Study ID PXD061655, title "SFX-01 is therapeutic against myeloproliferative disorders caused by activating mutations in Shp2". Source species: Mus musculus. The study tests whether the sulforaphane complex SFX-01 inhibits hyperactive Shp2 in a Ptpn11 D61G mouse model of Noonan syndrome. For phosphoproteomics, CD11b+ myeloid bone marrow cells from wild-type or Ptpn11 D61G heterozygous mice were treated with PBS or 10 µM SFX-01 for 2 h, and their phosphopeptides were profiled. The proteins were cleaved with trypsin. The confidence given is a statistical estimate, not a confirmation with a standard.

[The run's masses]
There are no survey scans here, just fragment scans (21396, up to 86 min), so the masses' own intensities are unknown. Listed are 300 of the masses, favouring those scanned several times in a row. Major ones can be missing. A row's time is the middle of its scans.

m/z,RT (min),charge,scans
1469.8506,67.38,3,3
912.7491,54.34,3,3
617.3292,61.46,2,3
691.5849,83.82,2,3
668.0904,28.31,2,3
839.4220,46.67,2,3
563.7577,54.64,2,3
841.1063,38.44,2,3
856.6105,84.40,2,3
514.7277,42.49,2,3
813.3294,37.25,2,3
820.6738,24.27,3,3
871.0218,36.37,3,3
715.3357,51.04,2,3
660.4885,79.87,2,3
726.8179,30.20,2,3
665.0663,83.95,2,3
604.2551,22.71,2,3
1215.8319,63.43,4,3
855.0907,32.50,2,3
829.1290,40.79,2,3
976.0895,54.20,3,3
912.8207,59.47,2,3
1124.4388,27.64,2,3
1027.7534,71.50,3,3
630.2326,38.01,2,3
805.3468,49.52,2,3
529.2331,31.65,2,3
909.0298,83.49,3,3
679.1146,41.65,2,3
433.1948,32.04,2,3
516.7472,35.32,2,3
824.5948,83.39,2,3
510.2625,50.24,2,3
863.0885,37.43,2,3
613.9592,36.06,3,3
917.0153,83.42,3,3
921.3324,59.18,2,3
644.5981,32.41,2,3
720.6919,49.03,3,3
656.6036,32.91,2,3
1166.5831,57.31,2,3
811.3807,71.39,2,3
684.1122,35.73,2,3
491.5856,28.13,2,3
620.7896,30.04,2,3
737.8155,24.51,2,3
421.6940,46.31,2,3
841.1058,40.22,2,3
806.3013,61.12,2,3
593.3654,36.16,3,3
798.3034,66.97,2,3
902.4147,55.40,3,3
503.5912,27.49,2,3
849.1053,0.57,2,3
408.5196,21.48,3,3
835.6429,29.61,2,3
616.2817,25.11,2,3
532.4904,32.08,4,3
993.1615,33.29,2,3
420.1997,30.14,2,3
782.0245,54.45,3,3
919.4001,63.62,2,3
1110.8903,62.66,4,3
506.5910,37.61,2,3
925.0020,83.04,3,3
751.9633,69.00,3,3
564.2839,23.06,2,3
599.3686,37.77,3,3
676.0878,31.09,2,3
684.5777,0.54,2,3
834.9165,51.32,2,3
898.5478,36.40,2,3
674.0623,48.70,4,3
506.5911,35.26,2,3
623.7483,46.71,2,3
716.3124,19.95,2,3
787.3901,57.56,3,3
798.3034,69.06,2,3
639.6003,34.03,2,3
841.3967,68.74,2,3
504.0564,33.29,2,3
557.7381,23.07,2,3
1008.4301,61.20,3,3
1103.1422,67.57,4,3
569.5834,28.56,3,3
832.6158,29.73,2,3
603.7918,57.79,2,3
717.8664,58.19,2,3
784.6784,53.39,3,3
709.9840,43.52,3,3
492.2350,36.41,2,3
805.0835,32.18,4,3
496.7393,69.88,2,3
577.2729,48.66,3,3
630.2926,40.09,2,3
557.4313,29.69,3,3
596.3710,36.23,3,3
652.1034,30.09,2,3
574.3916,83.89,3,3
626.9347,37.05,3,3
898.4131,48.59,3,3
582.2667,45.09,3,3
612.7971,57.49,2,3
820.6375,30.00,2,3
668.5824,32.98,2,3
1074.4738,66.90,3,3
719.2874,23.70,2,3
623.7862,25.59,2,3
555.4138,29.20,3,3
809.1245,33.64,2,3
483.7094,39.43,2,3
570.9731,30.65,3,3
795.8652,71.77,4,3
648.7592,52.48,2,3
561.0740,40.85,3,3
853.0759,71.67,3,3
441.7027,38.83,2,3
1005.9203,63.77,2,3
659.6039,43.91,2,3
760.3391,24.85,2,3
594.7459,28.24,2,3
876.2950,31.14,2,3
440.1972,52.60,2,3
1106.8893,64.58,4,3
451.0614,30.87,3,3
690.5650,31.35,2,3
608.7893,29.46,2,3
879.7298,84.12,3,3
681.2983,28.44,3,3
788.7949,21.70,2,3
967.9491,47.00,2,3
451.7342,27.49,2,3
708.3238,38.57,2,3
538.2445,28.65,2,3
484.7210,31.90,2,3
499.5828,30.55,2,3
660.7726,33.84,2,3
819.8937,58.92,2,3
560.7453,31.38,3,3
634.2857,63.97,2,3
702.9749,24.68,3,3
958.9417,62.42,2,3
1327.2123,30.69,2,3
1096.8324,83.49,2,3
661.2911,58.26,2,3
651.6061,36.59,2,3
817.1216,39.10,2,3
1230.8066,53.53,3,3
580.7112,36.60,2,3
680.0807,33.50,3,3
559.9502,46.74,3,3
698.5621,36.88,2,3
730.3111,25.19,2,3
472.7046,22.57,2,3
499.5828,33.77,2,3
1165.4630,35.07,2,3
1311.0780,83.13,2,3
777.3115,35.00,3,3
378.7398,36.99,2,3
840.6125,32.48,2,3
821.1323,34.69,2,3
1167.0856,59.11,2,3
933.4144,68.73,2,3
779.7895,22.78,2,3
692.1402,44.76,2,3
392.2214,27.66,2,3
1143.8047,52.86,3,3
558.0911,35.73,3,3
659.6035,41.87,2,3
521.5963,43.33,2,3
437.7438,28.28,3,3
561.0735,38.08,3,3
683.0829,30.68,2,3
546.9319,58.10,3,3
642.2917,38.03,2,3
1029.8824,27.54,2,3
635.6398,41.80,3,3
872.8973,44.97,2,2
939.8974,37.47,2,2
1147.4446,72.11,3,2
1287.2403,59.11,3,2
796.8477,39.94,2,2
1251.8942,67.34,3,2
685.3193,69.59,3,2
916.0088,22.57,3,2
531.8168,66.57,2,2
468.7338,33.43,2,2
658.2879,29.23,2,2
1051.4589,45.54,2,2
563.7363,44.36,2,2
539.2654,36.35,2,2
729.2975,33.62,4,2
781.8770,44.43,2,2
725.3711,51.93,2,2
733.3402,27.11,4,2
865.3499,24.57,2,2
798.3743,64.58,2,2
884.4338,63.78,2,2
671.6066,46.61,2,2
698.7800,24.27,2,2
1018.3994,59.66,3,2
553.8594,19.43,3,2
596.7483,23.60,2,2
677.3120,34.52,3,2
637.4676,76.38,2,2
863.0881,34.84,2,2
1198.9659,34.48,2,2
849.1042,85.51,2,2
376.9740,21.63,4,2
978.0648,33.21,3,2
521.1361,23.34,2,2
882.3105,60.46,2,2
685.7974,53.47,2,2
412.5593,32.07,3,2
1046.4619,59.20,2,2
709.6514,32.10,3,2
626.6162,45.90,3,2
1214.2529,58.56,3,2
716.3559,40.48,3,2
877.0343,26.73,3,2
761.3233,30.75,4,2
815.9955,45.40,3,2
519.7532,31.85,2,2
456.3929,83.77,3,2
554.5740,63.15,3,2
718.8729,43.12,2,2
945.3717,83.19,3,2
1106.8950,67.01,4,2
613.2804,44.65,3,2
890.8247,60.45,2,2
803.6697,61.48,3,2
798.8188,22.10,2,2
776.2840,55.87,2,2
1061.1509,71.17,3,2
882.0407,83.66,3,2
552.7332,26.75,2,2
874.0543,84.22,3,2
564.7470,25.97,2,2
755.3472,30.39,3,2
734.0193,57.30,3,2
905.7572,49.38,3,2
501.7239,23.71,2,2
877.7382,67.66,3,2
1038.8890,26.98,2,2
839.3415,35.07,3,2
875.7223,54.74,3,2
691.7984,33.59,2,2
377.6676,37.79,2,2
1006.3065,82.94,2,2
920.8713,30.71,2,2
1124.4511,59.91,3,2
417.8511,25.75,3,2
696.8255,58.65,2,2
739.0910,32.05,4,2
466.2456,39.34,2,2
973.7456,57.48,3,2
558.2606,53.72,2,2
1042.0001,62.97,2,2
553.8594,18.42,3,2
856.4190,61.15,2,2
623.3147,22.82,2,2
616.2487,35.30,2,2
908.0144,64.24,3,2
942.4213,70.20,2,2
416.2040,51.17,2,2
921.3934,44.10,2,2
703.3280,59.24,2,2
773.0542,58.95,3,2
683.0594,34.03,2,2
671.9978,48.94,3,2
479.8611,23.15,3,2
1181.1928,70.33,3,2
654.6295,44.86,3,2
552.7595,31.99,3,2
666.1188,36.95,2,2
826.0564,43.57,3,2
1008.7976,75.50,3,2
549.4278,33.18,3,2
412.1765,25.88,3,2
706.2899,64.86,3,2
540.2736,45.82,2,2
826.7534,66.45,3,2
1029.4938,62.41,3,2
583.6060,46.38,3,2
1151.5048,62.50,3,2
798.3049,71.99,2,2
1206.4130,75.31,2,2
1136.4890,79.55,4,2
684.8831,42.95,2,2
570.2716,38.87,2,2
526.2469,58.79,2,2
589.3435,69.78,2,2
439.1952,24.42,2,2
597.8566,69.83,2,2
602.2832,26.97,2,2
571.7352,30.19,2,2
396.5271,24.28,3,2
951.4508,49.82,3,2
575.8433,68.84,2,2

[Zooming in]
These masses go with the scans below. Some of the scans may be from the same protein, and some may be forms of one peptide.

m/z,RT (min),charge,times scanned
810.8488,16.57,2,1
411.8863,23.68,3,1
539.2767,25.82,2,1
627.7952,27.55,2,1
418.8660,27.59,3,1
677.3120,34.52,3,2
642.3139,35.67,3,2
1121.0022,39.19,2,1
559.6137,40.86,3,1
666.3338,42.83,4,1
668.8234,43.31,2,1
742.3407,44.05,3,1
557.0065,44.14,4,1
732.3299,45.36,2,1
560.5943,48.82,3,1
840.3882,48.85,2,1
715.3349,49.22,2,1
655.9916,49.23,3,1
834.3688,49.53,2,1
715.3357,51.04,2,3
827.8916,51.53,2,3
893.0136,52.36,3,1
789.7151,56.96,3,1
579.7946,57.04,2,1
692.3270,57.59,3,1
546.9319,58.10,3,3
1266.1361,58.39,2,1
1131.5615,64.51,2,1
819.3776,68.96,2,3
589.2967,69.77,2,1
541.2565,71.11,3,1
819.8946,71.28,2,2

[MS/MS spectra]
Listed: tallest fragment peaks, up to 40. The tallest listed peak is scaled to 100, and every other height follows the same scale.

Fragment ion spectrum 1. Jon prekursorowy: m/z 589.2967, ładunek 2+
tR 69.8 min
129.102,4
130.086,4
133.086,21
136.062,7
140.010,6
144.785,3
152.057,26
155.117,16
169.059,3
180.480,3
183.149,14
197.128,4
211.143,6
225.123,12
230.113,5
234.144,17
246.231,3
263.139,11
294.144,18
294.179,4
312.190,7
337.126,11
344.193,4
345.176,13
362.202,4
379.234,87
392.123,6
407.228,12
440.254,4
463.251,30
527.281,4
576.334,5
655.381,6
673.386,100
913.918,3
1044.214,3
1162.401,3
Hits:
- [Gln->pyro-Glu]-QLS[Phospho]LPLTQSK: secure
Matched peaks: 129.102 (y1-H2O), 130.086 (y1-NH3), 183.149 (internal-LP-CO), 197.128 (a2), 211.143 (internal-LP), 225.123 (b2), 230.113 (internal-TQ), 234.144 (y2), 294.144 (b3-H3PO4), 294.179 (internal-PLT-H2O), 312.190 (internal-PLT), 344.193 (y3-H2O), 345.176 (y3-NH3), 362.202 (y3), 392.123 (b3), 407.228 (b4-H3PO4), 463.251 (y4), 527.281 (internal-PLTQS), 576.334 (y5), 655.381 (y6-H2O), 673.386 (y6)

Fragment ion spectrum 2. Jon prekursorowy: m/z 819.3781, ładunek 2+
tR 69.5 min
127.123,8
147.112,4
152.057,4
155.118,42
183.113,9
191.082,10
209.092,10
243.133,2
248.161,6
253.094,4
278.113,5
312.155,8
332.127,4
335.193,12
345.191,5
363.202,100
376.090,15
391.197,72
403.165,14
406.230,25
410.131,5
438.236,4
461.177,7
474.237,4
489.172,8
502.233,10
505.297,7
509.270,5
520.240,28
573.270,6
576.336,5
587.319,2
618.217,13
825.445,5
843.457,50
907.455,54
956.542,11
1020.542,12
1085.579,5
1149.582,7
Hits:
- [Gln->pyro-Glu]-QPS[Phospho]IELPSM[Oxidation]AVASTK: secure
Matched peaks: 147.112 (y1), 191.082 (b2-H2O), 209.092 (b2), 243.133 (internal-IE), 248.161 (y2), 278.113 (b3-H3PO4), 332.127 (internal-PSM[Oxidation]), 335.193 (y3), 376.090 (b3), 391.197 (b4-H3PO4), 403.165 (internal-PSM[Oxidation]A), 406.230 (y4), 410.131 (internal-S[Phospho]IE), 461.177 (a4), 489.172 (b4), 502.233 (internal-PSM[Oxidation]AV), 505.297 (y5), 520.240 (b5-H3PO4), 573.270 (internal-PSM[Oxidation]AVA), 576.336 (y6), 618.217 (b5), 843.457 (y9-CH4SO), 907.455 (y9), 956.542 (y10-CH4SO), 1020.542 (y10), 1085.579 (y11-CH4SO), 1149.582 (y11)

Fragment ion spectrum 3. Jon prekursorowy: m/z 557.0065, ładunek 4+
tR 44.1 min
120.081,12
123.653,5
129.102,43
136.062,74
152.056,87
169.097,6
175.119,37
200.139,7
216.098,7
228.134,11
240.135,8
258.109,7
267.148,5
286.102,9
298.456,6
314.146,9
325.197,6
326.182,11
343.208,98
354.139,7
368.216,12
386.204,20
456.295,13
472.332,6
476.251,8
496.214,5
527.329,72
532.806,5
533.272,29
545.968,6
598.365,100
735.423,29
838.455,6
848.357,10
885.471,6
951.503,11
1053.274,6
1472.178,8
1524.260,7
Hits:
- KQEFMS[Phospho]DTNLSEHAAIPAR: favoured
- KQEFMSDT[Phospho]NLSEHAAIPAR: outside chance
Localization is not certain.
Matched peaks for the leading candidate: 120.081 (b2-H2O++), 169.097 (internal-PA), 175.119 (y1), 200.139 (internal-NL-CO), 216.098 (internal-TN), 228.134 (internal-NL), 240.135 (b2-NH3), 258.109 (internal-QE), 325.197 (y3-H2O), 326.182 (y3-NH3), 343.208 (y3), 354.139 (internal-SEH), 368.216 (y7++), 386.204 (b3), 456.295 (y4), 476.251 (y9++), 527.329 (y5), 533.272 (b4), 598.365 (y6), 735.423 (y7), 848.357 (b7-H3PO4), 951.503 (y9)

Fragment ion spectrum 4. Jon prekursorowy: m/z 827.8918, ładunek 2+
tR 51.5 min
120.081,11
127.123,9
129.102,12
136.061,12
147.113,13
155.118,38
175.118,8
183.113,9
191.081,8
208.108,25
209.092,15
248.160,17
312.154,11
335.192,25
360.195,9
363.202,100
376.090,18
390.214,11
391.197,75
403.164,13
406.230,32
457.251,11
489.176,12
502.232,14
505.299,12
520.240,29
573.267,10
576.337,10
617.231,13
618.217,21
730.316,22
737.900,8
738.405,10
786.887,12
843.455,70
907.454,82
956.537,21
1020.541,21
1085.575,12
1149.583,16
Against scan 2, this peptide measures about 17.03 Da heavier. Shared peaks include scan 2's y2, y3, y4, y5, y6, y9, y10 and y11.
Hits:
- QPS[Phospho]IELPSM[Oxidation]AVASTK: secure
Matched peaks: 129.102 (y1-H2O), 147.113 (y1), 208.108 (b2-H2O), 209.092 (b2-NH3), 248.160 (y2), 335.192 (y3), 376.090 (b3-NH3), 403.164 (internal-PSM[Oxidation]A), 406.230 (y4), 489.176 (b4-NH3), 502.232 (internal-PSM[Oxidation]AV), 505.299 (y5), 573.267 (internal-PSM[Oxidation]AVA), 576.337 (y6), 617.231 (b5-H2O), 618.217 (b5-NH3), 730.316 (b6-H2O), 843.455 (y9-CH4SO), 907.454 (y9), 956.537 (y10-CH4SO), 1020.541 (y10), 1149.583 (y11)

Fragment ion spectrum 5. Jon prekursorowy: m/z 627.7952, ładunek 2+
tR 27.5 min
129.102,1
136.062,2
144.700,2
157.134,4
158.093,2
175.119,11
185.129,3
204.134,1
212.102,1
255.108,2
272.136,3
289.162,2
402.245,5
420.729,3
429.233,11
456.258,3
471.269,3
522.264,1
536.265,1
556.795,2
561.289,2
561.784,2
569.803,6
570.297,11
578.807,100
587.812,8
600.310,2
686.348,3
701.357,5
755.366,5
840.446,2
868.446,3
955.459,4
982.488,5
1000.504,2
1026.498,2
Hits:
- LADRTES[Phospho]LNR: secure
Matched peaks: 157.134 (a2), 158.093 (y1-NH3), 175.119 (y1), 185.129 (b2), 272.136 (y2-NH3), 289.162 (y2), 402.245 (y3), 429.233 (y7-H3PO4++), 456.258 (b4), 471.269 (y4-H3PO4), 522.264 (y9-H3PO4++), 578.807 (prec-H3PO4++), 600.310 (y5-H3PO4), 686.348 (b6), 701.357 (y6-H3PO4), 755.366 (b7-H3PO4), 868.446 (b8-H3PO4), 982.488 (b9-H3PO4)

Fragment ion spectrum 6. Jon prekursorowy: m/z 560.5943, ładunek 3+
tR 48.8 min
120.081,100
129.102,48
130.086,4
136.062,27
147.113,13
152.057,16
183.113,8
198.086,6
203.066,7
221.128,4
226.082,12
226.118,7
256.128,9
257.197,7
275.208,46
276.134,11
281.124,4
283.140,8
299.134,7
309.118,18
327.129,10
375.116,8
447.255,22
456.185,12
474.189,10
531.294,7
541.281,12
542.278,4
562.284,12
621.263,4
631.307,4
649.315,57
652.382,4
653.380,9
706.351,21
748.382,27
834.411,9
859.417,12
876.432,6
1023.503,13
Hits:
- LS[Phospho]QTFFQVSDGDKK: probable
- LSQT[Phospho]FFQVSDGDKK: outside chance
Localization is not certain.
Matched peaks for the leading candidate: 120.081 (F immonium), 129.102 (y1-H2O), 130.086 (y1-NH3), 147.113 (y1), 183.113 (b2-H3PO4), 203.066 (internal-SD), 257.197 (y2-H2O), 275.208 (y2), 276.134 (internal-FQ), 375.116 (internal-SDGD), 447.255 (y4), 562.284 (y5), 631.307 (y6-H2O), 649.315 (y6), 706.351 (b6-H3PO4), 748.382 (y7), 834.411 (b7-H3PO4), 859.417 (y8-NH3), 876.432 (y8), 1023.503 (y9)

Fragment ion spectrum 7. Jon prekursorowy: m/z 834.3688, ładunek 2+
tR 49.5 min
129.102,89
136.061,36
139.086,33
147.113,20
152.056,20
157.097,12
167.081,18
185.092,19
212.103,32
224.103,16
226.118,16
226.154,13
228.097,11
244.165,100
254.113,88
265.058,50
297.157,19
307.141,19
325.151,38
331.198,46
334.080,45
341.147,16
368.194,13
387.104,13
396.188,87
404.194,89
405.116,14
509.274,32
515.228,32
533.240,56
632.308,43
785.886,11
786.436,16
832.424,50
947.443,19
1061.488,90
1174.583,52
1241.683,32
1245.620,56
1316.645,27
Hits:
- S[Phospho]PSAALNDSLVEC[Carbamidomethyl]PK: secure
Matched peaks: 129.102 (y1-H2O), 147.113 (y1), 157.097 (internal-PS-CO), 167.081 (b2-H3PO4), 185.092 (internal-PS), 226.154 (y2-H2O), 244.165 (y2), 254.113 (b3-H3PO4), 265.058 (b2), 325.151 (b4-H3PO4), 334.080 (b3-H2O), 396.188 (b5-H3PO4), 404.194 (y3), 405.116 (b4-H2O), 509.274 (b6-H3PO4), 515.228 (y4-H2O), 533.240 (y4), 632.308 (y5), 832.424 (y7), 947.443 (y8), 1061.488 (y9), 1174.583 (y10), 1245.620 (y11), 1316.645 (y12)

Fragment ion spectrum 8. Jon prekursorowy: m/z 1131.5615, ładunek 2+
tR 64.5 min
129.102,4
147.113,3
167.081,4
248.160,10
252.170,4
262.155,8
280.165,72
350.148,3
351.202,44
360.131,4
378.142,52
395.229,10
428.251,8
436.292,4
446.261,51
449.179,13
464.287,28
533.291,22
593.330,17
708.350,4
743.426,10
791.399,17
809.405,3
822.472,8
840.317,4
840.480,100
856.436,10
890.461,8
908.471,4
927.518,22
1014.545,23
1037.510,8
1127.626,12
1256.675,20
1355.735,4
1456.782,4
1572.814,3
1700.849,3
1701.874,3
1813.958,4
Hits:
- S[Phospho]PLALEDTVELSSPPLSPTTK: secure
Matched peaks: 129.102 (y1-H2O), 147.113 (y1), 167.081 (b2-H3PO4), 248.160 (y2), 280.165 (b3-H3PO4), 350.148 (a3), 351.202 (b4-H3PO4), 360.131 (b3-H2O), 378.142 (b3), 395.229 (internal-SPPL), 428.251 (y4-H2O), 446.261 (y4), 449.179 (b4), 464.287 (b5-H3PO4), 533.291 (y5), 593.330 (b6-H3PO4), 708.350 (b7-H3PO4), 743.426 (y7), 809.405 (b8-H3PO4), 822.472 (y8-H2O), 840.480 (y8), 908.471 (b9-H3PO4), 927.518 (y9), 1014.545 (y10), 1037.510 (b10-H3PO4), 1127.626 (y11), 1256.675 (y12), 1355.735 (y13), 1456.782 (y14), 1700.849 (y16), 1813.958 (y17)

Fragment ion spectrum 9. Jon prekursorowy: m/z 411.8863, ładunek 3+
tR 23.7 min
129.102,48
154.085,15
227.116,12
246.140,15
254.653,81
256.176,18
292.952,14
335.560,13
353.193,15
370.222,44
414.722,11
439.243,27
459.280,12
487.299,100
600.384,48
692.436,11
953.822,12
Hits:
- RVNS[Phospho]PLSRPK: secure
Matched peaks: 129.102 (y1-H2O), 256.176 (b2), 353.193 (b3-NH3), 370.222 (b3), 439.243 (b4-H3PO4), 487.299 (y4), 600.384 (y5)

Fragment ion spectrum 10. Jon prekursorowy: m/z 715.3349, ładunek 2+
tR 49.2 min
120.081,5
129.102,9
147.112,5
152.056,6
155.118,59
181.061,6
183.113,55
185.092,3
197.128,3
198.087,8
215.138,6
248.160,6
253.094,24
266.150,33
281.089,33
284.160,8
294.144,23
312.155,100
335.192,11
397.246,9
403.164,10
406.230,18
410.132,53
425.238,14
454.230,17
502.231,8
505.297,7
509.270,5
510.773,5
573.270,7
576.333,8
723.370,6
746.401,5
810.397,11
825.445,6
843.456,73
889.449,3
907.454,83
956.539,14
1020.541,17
Compared with scan 4, this peptide measures about 225.11 Da lighter. Recurring here: scan 4's y1, y2, y3, y4, y5, y6, y9 and y10.
Hits:
- S[Phospho]IELPSM[Oxidation]AVASTK: secure
Matched peaks: 129.102 (y1-H2O), 147.112 (y1), 183.113 (b2-H3PO4), 185.092 (internal-PS), 248.160 (y2), 253.094 (a2), 281.089 (b2), 312.155 (b3-H3PO4), 335.192 (y3), 403.164 (internal-PSM[Oxidation]A), 406.230 (y4), 410.132 (b3), 425.238 (b4-H3PO4), 454.230 (y9++), 502.231 (internal-PSM[Oxidation]AV), 505.297 (y5), 510.773 (y10++), 573.270 (internal-PSM[Oxidation]AVA), 576.333 (y6), 723.370 (y7), 746.401 (y8-CH4SO), 810.397 (y8), 843.456 (y9-CH4SO), 889.449 (y9-H2O), 907.454 (y9), 956.539 (y10-CH4SO), 1020.541 (y10)

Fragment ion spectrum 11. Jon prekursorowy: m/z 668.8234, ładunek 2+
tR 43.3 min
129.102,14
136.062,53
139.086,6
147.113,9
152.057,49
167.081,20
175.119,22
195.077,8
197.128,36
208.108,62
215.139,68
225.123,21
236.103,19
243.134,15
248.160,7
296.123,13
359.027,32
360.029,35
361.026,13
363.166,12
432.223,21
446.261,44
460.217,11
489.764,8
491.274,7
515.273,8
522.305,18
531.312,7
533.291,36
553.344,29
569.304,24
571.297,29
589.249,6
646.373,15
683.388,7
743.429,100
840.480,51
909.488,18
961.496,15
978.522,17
Against scan 8, the neutral mass is about 925.48 Da lighter. The peaks in common include scan 8's y1, y2, y4, y5, y7 and y8.
Hits:
- ELSS[Phospho]PPLSPTTK: probable
- ELS[Phospho]SPPLSPTTK: outside chance
Localization is not certain.
Matched peaks for the leading candidate: 129.102 (y1-H2O), 147.113 (y1), 215.139 (a2), 225.123 (b2-H2O), 243.134 (b2), 248.160 (y2), 446.261 (y4), 533.291 (y5), 646.373 (y6), 743.429 (y7), 840.480 (y8)

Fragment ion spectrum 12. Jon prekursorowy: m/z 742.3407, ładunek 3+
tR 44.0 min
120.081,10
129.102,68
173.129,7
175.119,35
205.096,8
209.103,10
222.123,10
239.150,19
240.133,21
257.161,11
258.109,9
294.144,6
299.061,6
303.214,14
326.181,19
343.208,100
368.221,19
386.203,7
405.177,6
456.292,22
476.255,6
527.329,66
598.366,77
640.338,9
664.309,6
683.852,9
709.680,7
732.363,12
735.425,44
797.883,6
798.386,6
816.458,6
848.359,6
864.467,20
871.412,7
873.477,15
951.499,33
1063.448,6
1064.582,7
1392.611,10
Hits:
- KQEFMS[Phospho]DTNLSEHAAIPAR: secure
Matched peaks: 120.081 (b2-H2O++), 175.119 (y1), 209.103 (internal-HA), 239.150 (b2-H2O), 240.133 (b2-NH3), 257.161 (b2), 258.109 (internal-QE), 326.181 (y3-NH3), 343.208 (y3), 368.221 (y7++), 386.203 (b3), 405.177 (internal-QEF), 456.292 (y4), 476.255 (y9++), 527.329 (y5), 598.366 (y6), 640.338 (y12++), 664.309 (b5), 709.680 (prec-H3PO4+++), 732.363 (y14-H3PO4++), 735.425 (y7), 797.883 (y15-H3PO4++), 798.386 (y15-H3PO4++ M+1), 848.359 (b7-H3PO4), 864.467 (y8), 871.412 (y16-H3PO4++), 951.499 (y9), 1063.448 (b9-H3PO4), 1064.582 (y10), 1392.611 (b12-H3PO4)

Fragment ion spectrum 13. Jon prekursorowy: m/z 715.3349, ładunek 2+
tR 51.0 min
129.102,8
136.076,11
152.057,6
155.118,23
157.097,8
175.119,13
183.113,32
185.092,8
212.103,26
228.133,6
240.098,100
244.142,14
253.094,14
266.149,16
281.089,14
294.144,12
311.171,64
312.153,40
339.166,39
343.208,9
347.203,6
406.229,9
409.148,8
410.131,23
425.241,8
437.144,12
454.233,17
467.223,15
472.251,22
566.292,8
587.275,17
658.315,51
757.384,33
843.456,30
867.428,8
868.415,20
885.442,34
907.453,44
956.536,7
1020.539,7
The same precursor as scan 10, but 2 min later. Shared peaks include that scan's b2, b3, y4, y9, y9++ and y10.
Hits:
- S[Phospho]IELPSM[Oxidation]AVASTK: favoured
Matched peaks: 129.102 (y1-H2O), 183.113 (b2-H3PO4), 253.094 (a2), 281.089 (b2), 312.153 (b3-H3PO4), 406.229 (y4), 410.131 (b3), 425.241 (b4-H3PO4), 454.233 (y9++), 566.292 (y11-H2O++), 843.456 (y9-CH4SO), 907.453 (y9), 956.536 (y10-CH4SO), 1020.539 (y10)

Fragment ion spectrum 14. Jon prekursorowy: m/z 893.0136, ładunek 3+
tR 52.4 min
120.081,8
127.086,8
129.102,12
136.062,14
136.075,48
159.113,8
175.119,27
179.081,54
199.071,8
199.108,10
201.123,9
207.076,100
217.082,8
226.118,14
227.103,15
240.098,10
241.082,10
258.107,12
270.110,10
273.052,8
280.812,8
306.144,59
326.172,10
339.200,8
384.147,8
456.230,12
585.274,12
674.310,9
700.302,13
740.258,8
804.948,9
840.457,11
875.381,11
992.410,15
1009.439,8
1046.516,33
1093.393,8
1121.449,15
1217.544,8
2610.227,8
Hits: not identified

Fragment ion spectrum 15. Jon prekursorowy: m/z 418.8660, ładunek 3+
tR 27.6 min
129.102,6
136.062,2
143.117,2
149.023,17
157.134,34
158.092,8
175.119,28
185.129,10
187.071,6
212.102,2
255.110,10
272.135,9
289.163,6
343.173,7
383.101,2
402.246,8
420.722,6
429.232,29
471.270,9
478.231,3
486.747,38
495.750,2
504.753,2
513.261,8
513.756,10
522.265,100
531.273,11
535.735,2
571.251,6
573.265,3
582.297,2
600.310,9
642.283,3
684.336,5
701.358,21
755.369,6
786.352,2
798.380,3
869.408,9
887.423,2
Same neutral mass as scan 5, in a different charge state and at about the same time. Recurring here: scan 5's b2, y1, y2 and y3.
Hits:
- LADRTES[Phospho]LNR: probable
- LADRT[Phospho]ESLNR: outside chance
Localization is not certain.
Matched peaks for the leading candidate: 157.134 (a2), 158.092 (y1-NH3), 175.119 (y1), 185.129 (b2), 187.071 (internal-AD), 272.135 (y2-NH3), 289.163 (y2), 343.173 (internal-ADR), 402.246 (y3), 429.232 (y7-H3PO4++), 471.270 (y4-H3PO4), 486.747 (y8-H3PO4++), 522.265 (y9-H3PO4++), 535.735 (y8++), 571.251 (y9++), 600.310 (y5-H3PO4), 701.358 (y6-H3PO4), 755.369 (b7-H3PO4)

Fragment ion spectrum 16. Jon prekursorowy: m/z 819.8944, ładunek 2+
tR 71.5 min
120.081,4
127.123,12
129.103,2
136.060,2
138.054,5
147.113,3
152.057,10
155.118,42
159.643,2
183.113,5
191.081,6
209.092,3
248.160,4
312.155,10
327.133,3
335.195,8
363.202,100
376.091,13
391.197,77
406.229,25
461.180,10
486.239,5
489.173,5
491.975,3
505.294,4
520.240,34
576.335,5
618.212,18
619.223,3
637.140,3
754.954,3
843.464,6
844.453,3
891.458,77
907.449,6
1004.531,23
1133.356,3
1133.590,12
Relative to scan 4, this peptide measures about 15.99 Da lighter. The peaks in common include that scan's y1, y2, y3, y4, y5 and y6. Shifted by that mass: that scan's y9 to 891.458, y10 to 1004.531, y11 to 1133.590.
Hits:
- QPS[Phospho]IELPSMAVASTK: secure
Matched peaks: 129.103 (y1-H2O), 147.113 (y1), 209.092 (b2-NH3), 248.160 (y2), 335.195 (y3), 376.091 (b3-NH3), 406.229 (y4), 486.239 (internal-PSMAV), 489.173 (b4-NH3), 505.294 (y5), 576.335 (y6), 618.212 (b5-NH3), 891.458 (y9), 1004.531 (y10), 1133.590 (y11)

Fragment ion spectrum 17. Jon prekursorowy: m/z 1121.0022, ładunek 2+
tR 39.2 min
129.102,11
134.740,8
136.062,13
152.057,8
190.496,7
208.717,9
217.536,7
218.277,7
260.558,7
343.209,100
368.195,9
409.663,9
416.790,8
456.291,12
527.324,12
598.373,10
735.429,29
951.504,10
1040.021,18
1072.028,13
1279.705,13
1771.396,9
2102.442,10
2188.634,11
Against scan 12, the neutral mass is about 15.99 Da heavier. Shared peaks include that scan's y3, y4, y5, y6, y7 and y9.
Hits:
- KQEFM[Oxidation]S[Phospho]DTNLSEHAAIPAR: uncertain
- KQEFM[Oxidation]SDT[Phospho]NLSEHAAIPAR: outside chance
Localization is not certain.
Matched peaks for the leading candidate: 343.209 (y3), 368.195 (b3-H2O), 456.291 (y4), 527.324 (y5), 598.373 (y6), 735.429 (y7), 951.504 (y9), 1072.028 (prec-H3PO4++)

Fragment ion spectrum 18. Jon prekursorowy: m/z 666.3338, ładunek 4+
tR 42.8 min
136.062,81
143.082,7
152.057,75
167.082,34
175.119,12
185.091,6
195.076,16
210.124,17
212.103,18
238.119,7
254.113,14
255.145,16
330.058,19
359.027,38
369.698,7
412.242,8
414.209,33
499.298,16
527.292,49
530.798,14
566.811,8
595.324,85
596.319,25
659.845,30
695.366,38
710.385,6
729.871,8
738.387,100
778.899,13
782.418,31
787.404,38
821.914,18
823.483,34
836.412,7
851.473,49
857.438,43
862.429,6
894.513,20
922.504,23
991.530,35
Hits:
- AADRLPNLAS[Phospho]PSAEGPPRPSPGTAPR: probable
Matched peaks: 143.082 (b2), 167.082 (internal-PS-H2O), 175.119 (y1), 185.091 (internal-PS), 212.103 (internal-PN), 255.145 (y2-NH3), 369.698 (b7++), 414.209 (b4), 499.298 (a5), 527.292 (b5), 566.811 (y11++), 595.324 (y12++), 659.845 (y13++), 695.366 (y14++), 729.871 (y15-H2O++), 738.387 (b7), 778.899 (y16-NH3++), 782.418 (y8), 787.404 (y16++), 821.914 (y17-H3PO4++), 851.473 (b8), 857.438 (y18-H3PO4++), 894.513 (a9), 922.504 (b9), 991.530 (b10-H3PO4)

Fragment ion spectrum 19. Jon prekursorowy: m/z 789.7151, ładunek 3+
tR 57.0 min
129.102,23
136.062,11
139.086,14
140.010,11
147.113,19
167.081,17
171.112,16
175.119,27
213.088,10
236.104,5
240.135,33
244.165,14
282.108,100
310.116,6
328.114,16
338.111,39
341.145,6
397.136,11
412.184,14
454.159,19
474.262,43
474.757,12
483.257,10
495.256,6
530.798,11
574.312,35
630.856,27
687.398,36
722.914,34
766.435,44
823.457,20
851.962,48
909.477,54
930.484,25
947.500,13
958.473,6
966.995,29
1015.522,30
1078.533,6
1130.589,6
Hits:
- LGS[Phospho]PDDGNSALLSLPGYRPTTR: secure
Matched peaks: 171.112 (b2), 175.119 (y1), 213.088 (internal-PD), 240.135 (b3-H3PO4), 310.116 (a3), 328.114 (internal-PDD), 338.111 (b3), 474.262 (y4), 530.798 (y9++), 574.312 (y10++), 630.856 (y11++), 687.398 (y12++), 722.914 (y13++), 766.435 (y14++), 823.457 (y15++), 851.962 (y16++), 909.477 (y17++), 930.484 (y8-NH3), 947.500 (y8), 958.473 (y18-NH3++), 966.995 (y18++), 1015.522 (y19++), 1078.533 (y21-H3PO4++), 1130.589 (y10-NH3)

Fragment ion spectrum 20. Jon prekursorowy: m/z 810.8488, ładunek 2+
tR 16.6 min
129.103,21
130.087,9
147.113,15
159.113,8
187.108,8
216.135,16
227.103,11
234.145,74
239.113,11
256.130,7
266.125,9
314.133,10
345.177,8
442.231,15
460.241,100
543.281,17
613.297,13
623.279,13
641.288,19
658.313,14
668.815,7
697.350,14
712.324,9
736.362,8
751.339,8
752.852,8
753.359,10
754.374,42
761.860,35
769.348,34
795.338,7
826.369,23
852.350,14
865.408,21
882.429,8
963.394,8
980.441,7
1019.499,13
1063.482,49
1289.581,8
Hits:
- VSSETHQGPGT[Phospho]PESK: secure
Matched peaks: 129.103 (y1-H2O), 130.087 (y1-NH3), 147.113 (y1), 159.113 (a2), 187.108 (b2), 216.135 (y2-H2O), 227.103 (internal-PE), 234.145 (y2), 239.113 (internal-TH), 256.130 (b3-H2O), 266.125 (internal-HQ), 314.133 (internal-PES), 345.177 (y3-H2O), 442.231 (y4-H2O), 460.241 (y4), 543.281 (y5-H3PO4), 613.297 (a6), 623.279 (b6-H2O), 641.288 (b6), 668.815 (y13-H3PO4++), 697.350 (y7-H3PO4), 712.324 (y14-H3PO4++), 751.339 (b7-H2O), 754.374 (y8-H3PO4), 761.860 (prec-H3PO4++), 769.348 (b7), 826.369 (b8), 852.350 (y8), 882.429 (y9-H3PO4), 980.441 (b10), 1019.499 (y10-H3PO4), 1063.482 (b11-H3PO4), 1289.581 (b13-H3PO4)

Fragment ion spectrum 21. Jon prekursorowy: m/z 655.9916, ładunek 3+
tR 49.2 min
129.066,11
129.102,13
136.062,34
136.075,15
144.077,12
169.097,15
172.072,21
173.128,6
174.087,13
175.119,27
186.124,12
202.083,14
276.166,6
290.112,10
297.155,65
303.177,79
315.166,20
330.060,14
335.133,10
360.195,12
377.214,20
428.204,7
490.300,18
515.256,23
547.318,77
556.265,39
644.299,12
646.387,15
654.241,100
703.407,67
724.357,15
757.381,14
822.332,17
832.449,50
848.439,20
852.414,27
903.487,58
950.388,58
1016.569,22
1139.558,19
Hits:
- RAS[Phospho]MQPAQIAEGVGITTR: secure
Matched peaks: 169.097 (internal-PA), 175.119 (y1), 276.166 (y2), 297.155 (internal-QPA), 377.214 (y3), 428.204 (b4-H3PO4), 490.300 (y4), 547.318 (y5), 556.265 (b5-H3PO4), 646.387 (y6), 654.241 (b5), 703.407 (y7), 724.357 (b7-H3PO4), 822.332 (b7), 832.449 (y8), 852.414 (b8-H3PO4), 903.487 (y9), 950.388 (b8), 1016.569 (y10)

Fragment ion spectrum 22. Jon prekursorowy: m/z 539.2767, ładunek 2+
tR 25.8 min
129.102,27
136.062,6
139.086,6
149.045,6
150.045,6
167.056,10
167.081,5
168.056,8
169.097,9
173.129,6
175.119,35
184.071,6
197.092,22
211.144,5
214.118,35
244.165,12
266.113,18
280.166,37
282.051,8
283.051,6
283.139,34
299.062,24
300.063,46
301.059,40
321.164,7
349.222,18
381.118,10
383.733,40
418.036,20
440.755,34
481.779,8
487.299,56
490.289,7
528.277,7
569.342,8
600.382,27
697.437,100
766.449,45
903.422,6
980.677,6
Relative to scan 9, the neutral mass is about 156.10 Da lighter. The peaks in common include that scan's y4 and y5. Shifted by that mass: that scan's b3 to 214.118 (b2 here).
Hits:
- VNS[Phospho]PLSRPK: secure
Matched peaks: 129.102 (y1-H2O), 197.092 (b2-NH3), 211.144 (internal-PL), 214.118 (b2), 244.165 (y2), 283.139 (b3-H3PO4), 349.222 (y6++), 381.118 (b3), 383.733 (y7-H3PO4++), 440.755 (y8-H3PO4++), 487.299 (y4), 490.289 (prec-H3PO4++), 600.382 (y5), 697.437 (y6)

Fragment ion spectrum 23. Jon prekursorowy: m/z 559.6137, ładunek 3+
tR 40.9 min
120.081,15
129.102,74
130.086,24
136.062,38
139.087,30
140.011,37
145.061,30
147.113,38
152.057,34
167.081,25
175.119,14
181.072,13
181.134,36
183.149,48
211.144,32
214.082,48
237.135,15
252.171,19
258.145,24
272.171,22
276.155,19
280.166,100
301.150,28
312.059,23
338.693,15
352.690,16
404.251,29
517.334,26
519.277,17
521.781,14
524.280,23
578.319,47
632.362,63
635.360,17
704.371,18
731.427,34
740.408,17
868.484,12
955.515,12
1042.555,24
Hits:
- SGS[Phospho]PLLSSHVLDKEK: probable
Matched peaks: 129.102 (y1-H2O), 130.086 (y1-NH3), 145.061 (b2), 147.113 (y1), 214.082 (b3-H3PO4), 258.145 (y2-H2O), 276.155 (y2), 312.059 (b3), 404.251 (y3), 519.277 (y4), 521.781 (y9++), 578.319 (y10++), 632.362 (y5), 731.427 (y6), 868.484 (y7), 955.515 (y8), 1042.555 (y9)

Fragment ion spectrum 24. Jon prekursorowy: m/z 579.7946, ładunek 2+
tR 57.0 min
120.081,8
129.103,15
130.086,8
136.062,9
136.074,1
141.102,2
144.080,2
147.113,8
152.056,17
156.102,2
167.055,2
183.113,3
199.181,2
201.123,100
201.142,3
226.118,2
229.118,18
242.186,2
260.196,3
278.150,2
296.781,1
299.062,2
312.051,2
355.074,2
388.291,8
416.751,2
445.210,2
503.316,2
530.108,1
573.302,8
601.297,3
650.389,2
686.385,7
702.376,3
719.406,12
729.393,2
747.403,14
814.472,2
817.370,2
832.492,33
Hits:
- DILS[Phospho]FDKIK: secure
Matched peaks: 120.081 (F immonium), 129.103 (y1-H2O), 130.086 (y1-NH3), 147.113 (y1), 201.123 (a2), 229.118 (b2), 242.186 (y2-H2O), 260.196 (y2), 388.291 (y3), 416.751 (y7-H3PO4++), 503.316 (y4), 650.389 (y5), 719.406 (y6-H3PO4), 832.492 (y7-H3PO4)

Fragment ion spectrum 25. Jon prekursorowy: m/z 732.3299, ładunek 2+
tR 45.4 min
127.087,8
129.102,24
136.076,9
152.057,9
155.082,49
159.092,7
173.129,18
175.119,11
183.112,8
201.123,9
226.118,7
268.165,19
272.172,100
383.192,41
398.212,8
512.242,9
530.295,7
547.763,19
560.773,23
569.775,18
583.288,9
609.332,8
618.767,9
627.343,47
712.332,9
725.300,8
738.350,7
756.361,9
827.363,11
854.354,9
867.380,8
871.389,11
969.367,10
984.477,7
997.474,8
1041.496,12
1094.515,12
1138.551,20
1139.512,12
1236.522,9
Hits:
- AGVPGLDEANTS[Phospho]PR: probable
Matched peaks: 175.119 (y1), 268.165 (internal-PGL), 272.172 (y2), 383.192 (internal-PGLD), 569.775 (y11-H3PO4++), 618.767 (y11++), 725.300 (y6), 756.361 (y7-H3PO4), 871.389 (y8-H3PO4), 969.367 (y8), 984.477 (y9-H3PO4), 1041.496 (y10-H3PO4), 1094.515 (b12-H3PO4), 1138.551 (y11-H3PO4), 1236.522 (y11)

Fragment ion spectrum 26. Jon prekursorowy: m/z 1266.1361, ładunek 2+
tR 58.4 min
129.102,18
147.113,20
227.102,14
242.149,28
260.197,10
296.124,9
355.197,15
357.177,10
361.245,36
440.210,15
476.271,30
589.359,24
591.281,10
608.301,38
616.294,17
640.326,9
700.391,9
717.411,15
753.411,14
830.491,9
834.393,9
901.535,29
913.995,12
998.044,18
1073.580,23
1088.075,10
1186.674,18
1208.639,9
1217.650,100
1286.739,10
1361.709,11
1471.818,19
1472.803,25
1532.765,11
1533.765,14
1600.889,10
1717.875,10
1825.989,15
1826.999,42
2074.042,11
Hits:
- LQES[Phospho]PAPEKGEVLGDALQLDTLK: secure
Matched peaks: 129.102 (y1-H2O), 147.113 (y1), 227.102 (internal-PE), 242.149 (b2), 260.197 (y2), 355.197 (internal-PEK), 357.177 (internal-QLD), 361.245 (y3), 440.210 (b4-H3PO4), 476.271 (y4), 589.359 (y5), 608.301 (b6-H3PO4), 640.326 (internal-PEKGEV), 700.391 (y6-NH3), 717.411 (y6), 830.491 (y7), 834.393 (b8-H3PO4), 901.535 (y8), 1073.580 (y10), 1186.674 (y11), 1471.818 (y14), 1532.765 (b15-H3PO4), 1533.765 (b15-H3PO4 M+1), 1825.989 (y17)

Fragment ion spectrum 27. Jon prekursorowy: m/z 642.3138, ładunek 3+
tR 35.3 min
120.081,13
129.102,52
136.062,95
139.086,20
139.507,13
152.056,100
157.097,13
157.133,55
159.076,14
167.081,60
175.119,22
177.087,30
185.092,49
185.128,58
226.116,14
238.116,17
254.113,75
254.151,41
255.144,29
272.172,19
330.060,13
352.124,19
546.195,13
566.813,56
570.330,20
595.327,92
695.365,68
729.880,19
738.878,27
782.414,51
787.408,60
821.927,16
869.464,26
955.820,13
Compared with scan 18, this peptide measures about 737.39 Da lighter. Recurring here: scan 18's y1, y8, y11++, y12++, y14++ and y16++.
Hits:
- LAS[Phospho]PSAEGPPRPSPGTAPR: secure
Matched peaks: 157.097 (internal-PS-CO), 157.133 (a2), 159.076 (internal-SA), 167.081 (internal-PS-H2O), 175.119 (y1), 185.092 (internal-PS), 185.128 (b2), 254.151 (b3-H3PO4), 255.144 (y2-NH3), 272.172 (y2), 352.124 (b3), 566.813 (y11++), 595.327 (y12++), 695.365 (y14++), 729.880 (y15-H2O++), 738.878 (y15++), 782.414 (y8), 787.408 (y16++), 821.927 (y17-H3PO4++)

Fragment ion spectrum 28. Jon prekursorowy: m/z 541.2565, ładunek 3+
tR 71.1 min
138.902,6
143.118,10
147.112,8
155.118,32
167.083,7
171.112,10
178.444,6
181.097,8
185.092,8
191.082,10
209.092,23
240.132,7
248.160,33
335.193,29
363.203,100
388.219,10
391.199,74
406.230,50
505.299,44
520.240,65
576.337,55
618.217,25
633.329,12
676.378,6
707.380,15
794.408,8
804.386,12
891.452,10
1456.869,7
Relative to scan 2, this peptide measures about 15.99 Da lighter. Recurring here: scan 2's b2, b5, y1, y2, y3, y4, y5 and y6.
Hits:
- [Gln->pyro-Glu]-QPS[Phospho]IELPSMAVASTK: secure
Matched peaks: 143.118 (internal-AV-CO), 147.112 (y1), 167.083 (internal-PS-H2O), 171.112 (internal-AV), 181.097 (a2), 185.092 (internal-PS), 191.082 (b2-H2O), 209.092 (b2), 248.160 (y2), 335.193 (y3), 388.219 (y4-H2O), 391.199 (b4-H3PO4), 406.230 (y4), 505.299 (y5), 520.240 (b5-H3PO4), 576.337 (y6), 618.217 (b5), 633.329 (b6-H3PO4), 707.380 (y7), 794.408 (y8)

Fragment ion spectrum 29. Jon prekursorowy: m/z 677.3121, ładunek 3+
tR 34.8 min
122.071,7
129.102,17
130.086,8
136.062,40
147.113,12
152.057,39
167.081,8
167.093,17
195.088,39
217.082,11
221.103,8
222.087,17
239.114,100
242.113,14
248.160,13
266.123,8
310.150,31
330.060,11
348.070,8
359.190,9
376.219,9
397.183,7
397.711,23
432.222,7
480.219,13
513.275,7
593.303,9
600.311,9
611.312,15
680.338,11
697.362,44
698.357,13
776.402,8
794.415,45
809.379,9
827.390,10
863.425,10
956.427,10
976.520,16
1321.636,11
Hits:
- THASTLSEELS[Phospho]PPSHQTK: secure
Matched peaks: 129.102 (y1-H2O), 130.086 (y1-NH3), 147.113 (y1), 217.082 (internal-SE), 221.103 (b2-H2O), 239.114 (b2), 248.160 (y2), 266.123 (internal-HQ), 310.150 (b3), 359.190 (y3-NH3), 376.219 (y3), 397.183 (b4), 397.711 (y7++), 432.222 (y8-H3PO4++), 480.219 (b5-H2O), 513.275 (y4), 593.303 (b6-H2O), 600.311 (y5), 611.312 (b6), 680.338 (b7-H2O), 697.362 (y6), 776.402 (y7-H2O), 794.415 (y7), 809.379 (b8-H2O), 827.390 (b8), 956.427 (b9), 976.520 (y9-H3PO4), 1321.636 (y12-H3PO4)

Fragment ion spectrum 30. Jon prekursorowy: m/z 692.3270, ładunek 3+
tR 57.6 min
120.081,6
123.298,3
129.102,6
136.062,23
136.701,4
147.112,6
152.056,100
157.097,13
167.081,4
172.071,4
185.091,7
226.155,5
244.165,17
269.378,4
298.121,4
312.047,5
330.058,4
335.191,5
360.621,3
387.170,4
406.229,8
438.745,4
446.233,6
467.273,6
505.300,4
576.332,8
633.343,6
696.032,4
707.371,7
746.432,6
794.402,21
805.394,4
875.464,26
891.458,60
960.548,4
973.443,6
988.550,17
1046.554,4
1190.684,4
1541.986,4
Compared with scan 16, the neutral mass is about 436.18 Da heavier. Shared peaks include that scan's y1, y3, y4, y5, y6 and y9.
Hits:
- LS[Phospho]RQPS[Phospho]IELPSMAVASTK: secure
Matched peaks: 129.102 (y1-H2O), 147.112 (y1), 335.191 (y3), 387.170 (internal-PSMA), 406.229 (y4), 446.233 (y9++), 467.273 (b4-H3PO4), 505.300 (y5), 576.332 (y6), 707.371 (y7), 794.402 (y8), 891.458 (y9), 973.443 (b8-H3PO4)

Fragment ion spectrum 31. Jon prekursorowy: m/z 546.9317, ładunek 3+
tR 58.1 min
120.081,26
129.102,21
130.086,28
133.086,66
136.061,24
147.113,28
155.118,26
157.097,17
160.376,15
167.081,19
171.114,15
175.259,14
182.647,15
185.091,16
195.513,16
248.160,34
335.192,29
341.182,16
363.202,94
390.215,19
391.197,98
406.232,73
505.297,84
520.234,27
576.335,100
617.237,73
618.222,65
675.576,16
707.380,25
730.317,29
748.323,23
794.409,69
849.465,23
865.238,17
The same neutral mass as scan 16, at another charge, but 13 min earlier. Shared peaks include scan 16's y1, y2, y3, y4, y5 and y6.
Hits:
- QPS[Phospho]IELPSMAVASTK: secure
Matched peaks: 129.102 (y1-H2O), 130.086 (y1-NH3), 147.113 (y1), 157.097 (internal-PS-CO), 167.081 (internal-PS-H2O), 171.114 (internal-AV), 185.091 (internal-PS), 248.160 (y2), 335.192 (y3), 406.232 (y4), 505.297 (y5), 576.335 (y6), 617.237 (b5-H2O), 618.222 (b5-NH3), 707.380 (y7), 730.317 (b6-H2O), 748.323 (b6), 794.409 (y8)

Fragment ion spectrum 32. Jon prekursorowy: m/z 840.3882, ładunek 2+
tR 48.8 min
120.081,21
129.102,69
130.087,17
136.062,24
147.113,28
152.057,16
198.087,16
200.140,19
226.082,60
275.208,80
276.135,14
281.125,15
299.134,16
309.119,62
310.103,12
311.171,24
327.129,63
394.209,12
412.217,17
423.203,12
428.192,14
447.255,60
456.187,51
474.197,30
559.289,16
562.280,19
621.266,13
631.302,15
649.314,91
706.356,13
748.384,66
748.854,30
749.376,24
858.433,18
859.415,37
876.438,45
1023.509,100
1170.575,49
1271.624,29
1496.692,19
Same neutral mass as scan 6, in a different charge state and at about the same time. The peaks in common include that scan's y1, y2, y4, y5, y6, y7, y8 and y9.
Hits:
- LS[Phospho]QTFFQVSDGDKK: secure
Matched peaks: 120.081 (F immonium), 129.102 (y1-H2O), 130.087 (y1-NH3), 147.113 (y1), 275.208 (y2), 276.135 (internal-FQ), 311.171 (b3-H3PO4), 412.217 (b4-H3PO4), 423.203 (internal-FFQ), 447.255 (y4), 559.289 (b5-H3PO4), 562.280 (y5), 631.302 (y6-H2O), 649.314 (y6), 706.356 (b6-H3PO4), 748.384 (y7), 858.433 (y8-H2O), 859.415 (y8-NH3), 876.438 (y8), 1023.509 (y9), 1170.575 (y10), 1271.624 (y11)

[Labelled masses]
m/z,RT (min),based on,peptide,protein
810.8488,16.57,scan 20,VSSETHQGPGT[Phospho]PESK,Numa1
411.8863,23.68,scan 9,RVNS[Phospho]PLSRPK,Cdyl2
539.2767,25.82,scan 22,VNS[Phospho]PLSRPK,Cdyl2
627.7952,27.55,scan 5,LADRTES[Phospho]LNR,Lsp1
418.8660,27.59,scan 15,LADRTES[Phospho]LNR (site uncertain),Lsp1
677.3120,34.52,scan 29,THASTLSEELS[Phospho]PPSHQTK,Numa1
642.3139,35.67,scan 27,LAS[Phospho]PSAEGPPRPSPGTAPR,Tom1
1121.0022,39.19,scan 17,KQEFM[Oxidation]S[Phospho]DTNLSEHAAIPAR (site uncertain),Dock2
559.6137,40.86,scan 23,SGS[Phospho]PLLSSHVLDKEK,Msantd3
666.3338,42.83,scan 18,AADRLPNLAS[Phospho]PSAEGPPRPSPGTAPR,Tom1
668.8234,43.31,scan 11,ELSS[Phospho]PPLSPTTK (site uncertain),Lsp1
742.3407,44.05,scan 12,KQEFMS[Phospho]DTNLSEHAAIPAR,Dock2
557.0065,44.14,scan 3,KQEFMS[Phospho]DTNLSEHAAIPAR (site uncertain),Dock2
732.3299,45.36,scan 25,AGVPGLDEANTS[Phospho]PR,Dock2
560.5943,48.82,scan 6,LS[Phospho]QTFFQVSDGDKK (site uncertain),Dock2
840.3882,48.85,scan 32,LS[Phospho]QTFFQVSDGDKK,Dock2
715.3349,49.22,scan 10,S[Phospho]IELPSM[Oxidation]AVASTK,Lsp1
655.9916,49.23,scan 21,RAS[Phospho]MQPAQIAEGVGITTR,Numa1
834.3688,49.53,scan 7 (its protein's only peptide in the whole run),S[Phospho]PSAALNDSLVEC[Carbamidomethyl]PK,Cep55 (rests on one peptide)
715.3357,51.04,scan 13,S[Phospho]IELPSM[Oxidation]AVASTK (uncertain),"Lsp1, if the peptide is right"
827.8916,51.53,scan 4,QPS[Phospho]IELPSM[Oxidation]AVASTK,Lsp1
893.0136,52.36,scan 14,not assigned,-
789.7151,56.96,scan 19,LGS[Phospho]PDDGNSALLSLPGYRPTTR,Numa1
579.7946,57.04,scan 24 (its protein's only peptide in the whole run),DILS[Phospho]FDKIK,Safb2 (rests on one peptide)
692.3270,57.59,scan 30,LS[Phospho]RQPS[Phospho]IELPSMAVASTK,Lsp1
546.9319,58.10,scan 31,QPS[Phospho]IELPSMAVASTK,Lsp1
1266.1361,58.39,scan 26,LQES[Phospho]PAPEKGEVLGDALQLDTLK,Numa1
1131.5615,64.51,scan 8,S[Phospho]PLALEDTVELSSPPLSPTTK,Lsp1
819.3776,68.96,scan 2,[Gln->pyro-Glu]-QPS[Phospho]IELPSM[Oxidation]AVASTK,Lsp1
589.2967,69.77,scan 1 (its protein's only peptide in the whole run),[Gln->pyro-Glu]-QLS[Phospho]LPLTQSK,Mtmr12 (rests on one peptide)
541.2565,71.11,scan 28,[Gln->pyro-Glu]-QPS[Phospho]IELPSMAVASTK,Lsp1
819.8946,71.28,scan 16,QPS[Phospho]IELPSMAVASTK,Lsp1

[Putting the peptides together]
- Scans 2, 4, 5, 8, 10, 11, 15, 16, 28, 30 and 31: 6 peptides of Lymphocyte-specific protein 1 (Lsp1, P19973). These scans cover residues 168-198 and 238-255 of its 330 residues. Scan 13 may belong here too.
- Scans 3, 6, 12, 17, 25 and 32: 3 peptides of Dedicator of cytokinesis protein 2 (Dock2, Q8C3J5). These scans cover residues 1724-1742 and 1767-1794 of its 1828 residues.
- Scans 9 and 22: 2 peptides of Chromodomain Y-like protein 2 (Cdyl2, Q9D5D8). These scans cover residues 108-117 of its 503 residues.
- Scans 18 and 27: 2 peptides of Target of Myb1 membrane trafficking protein (Tom1, O88746). These scans cover residues 453-478 of its 492 residues.
- Scans 19, 20, 21, 26 and 29: 5 peptides of Nuclear mitotic apparatus protein 1 (Numa1, E9Q7G0). These scans cover residues 157-174, 395-417, 1842-1863, 1949-1966 and 1972-1986 of its 2094 residues.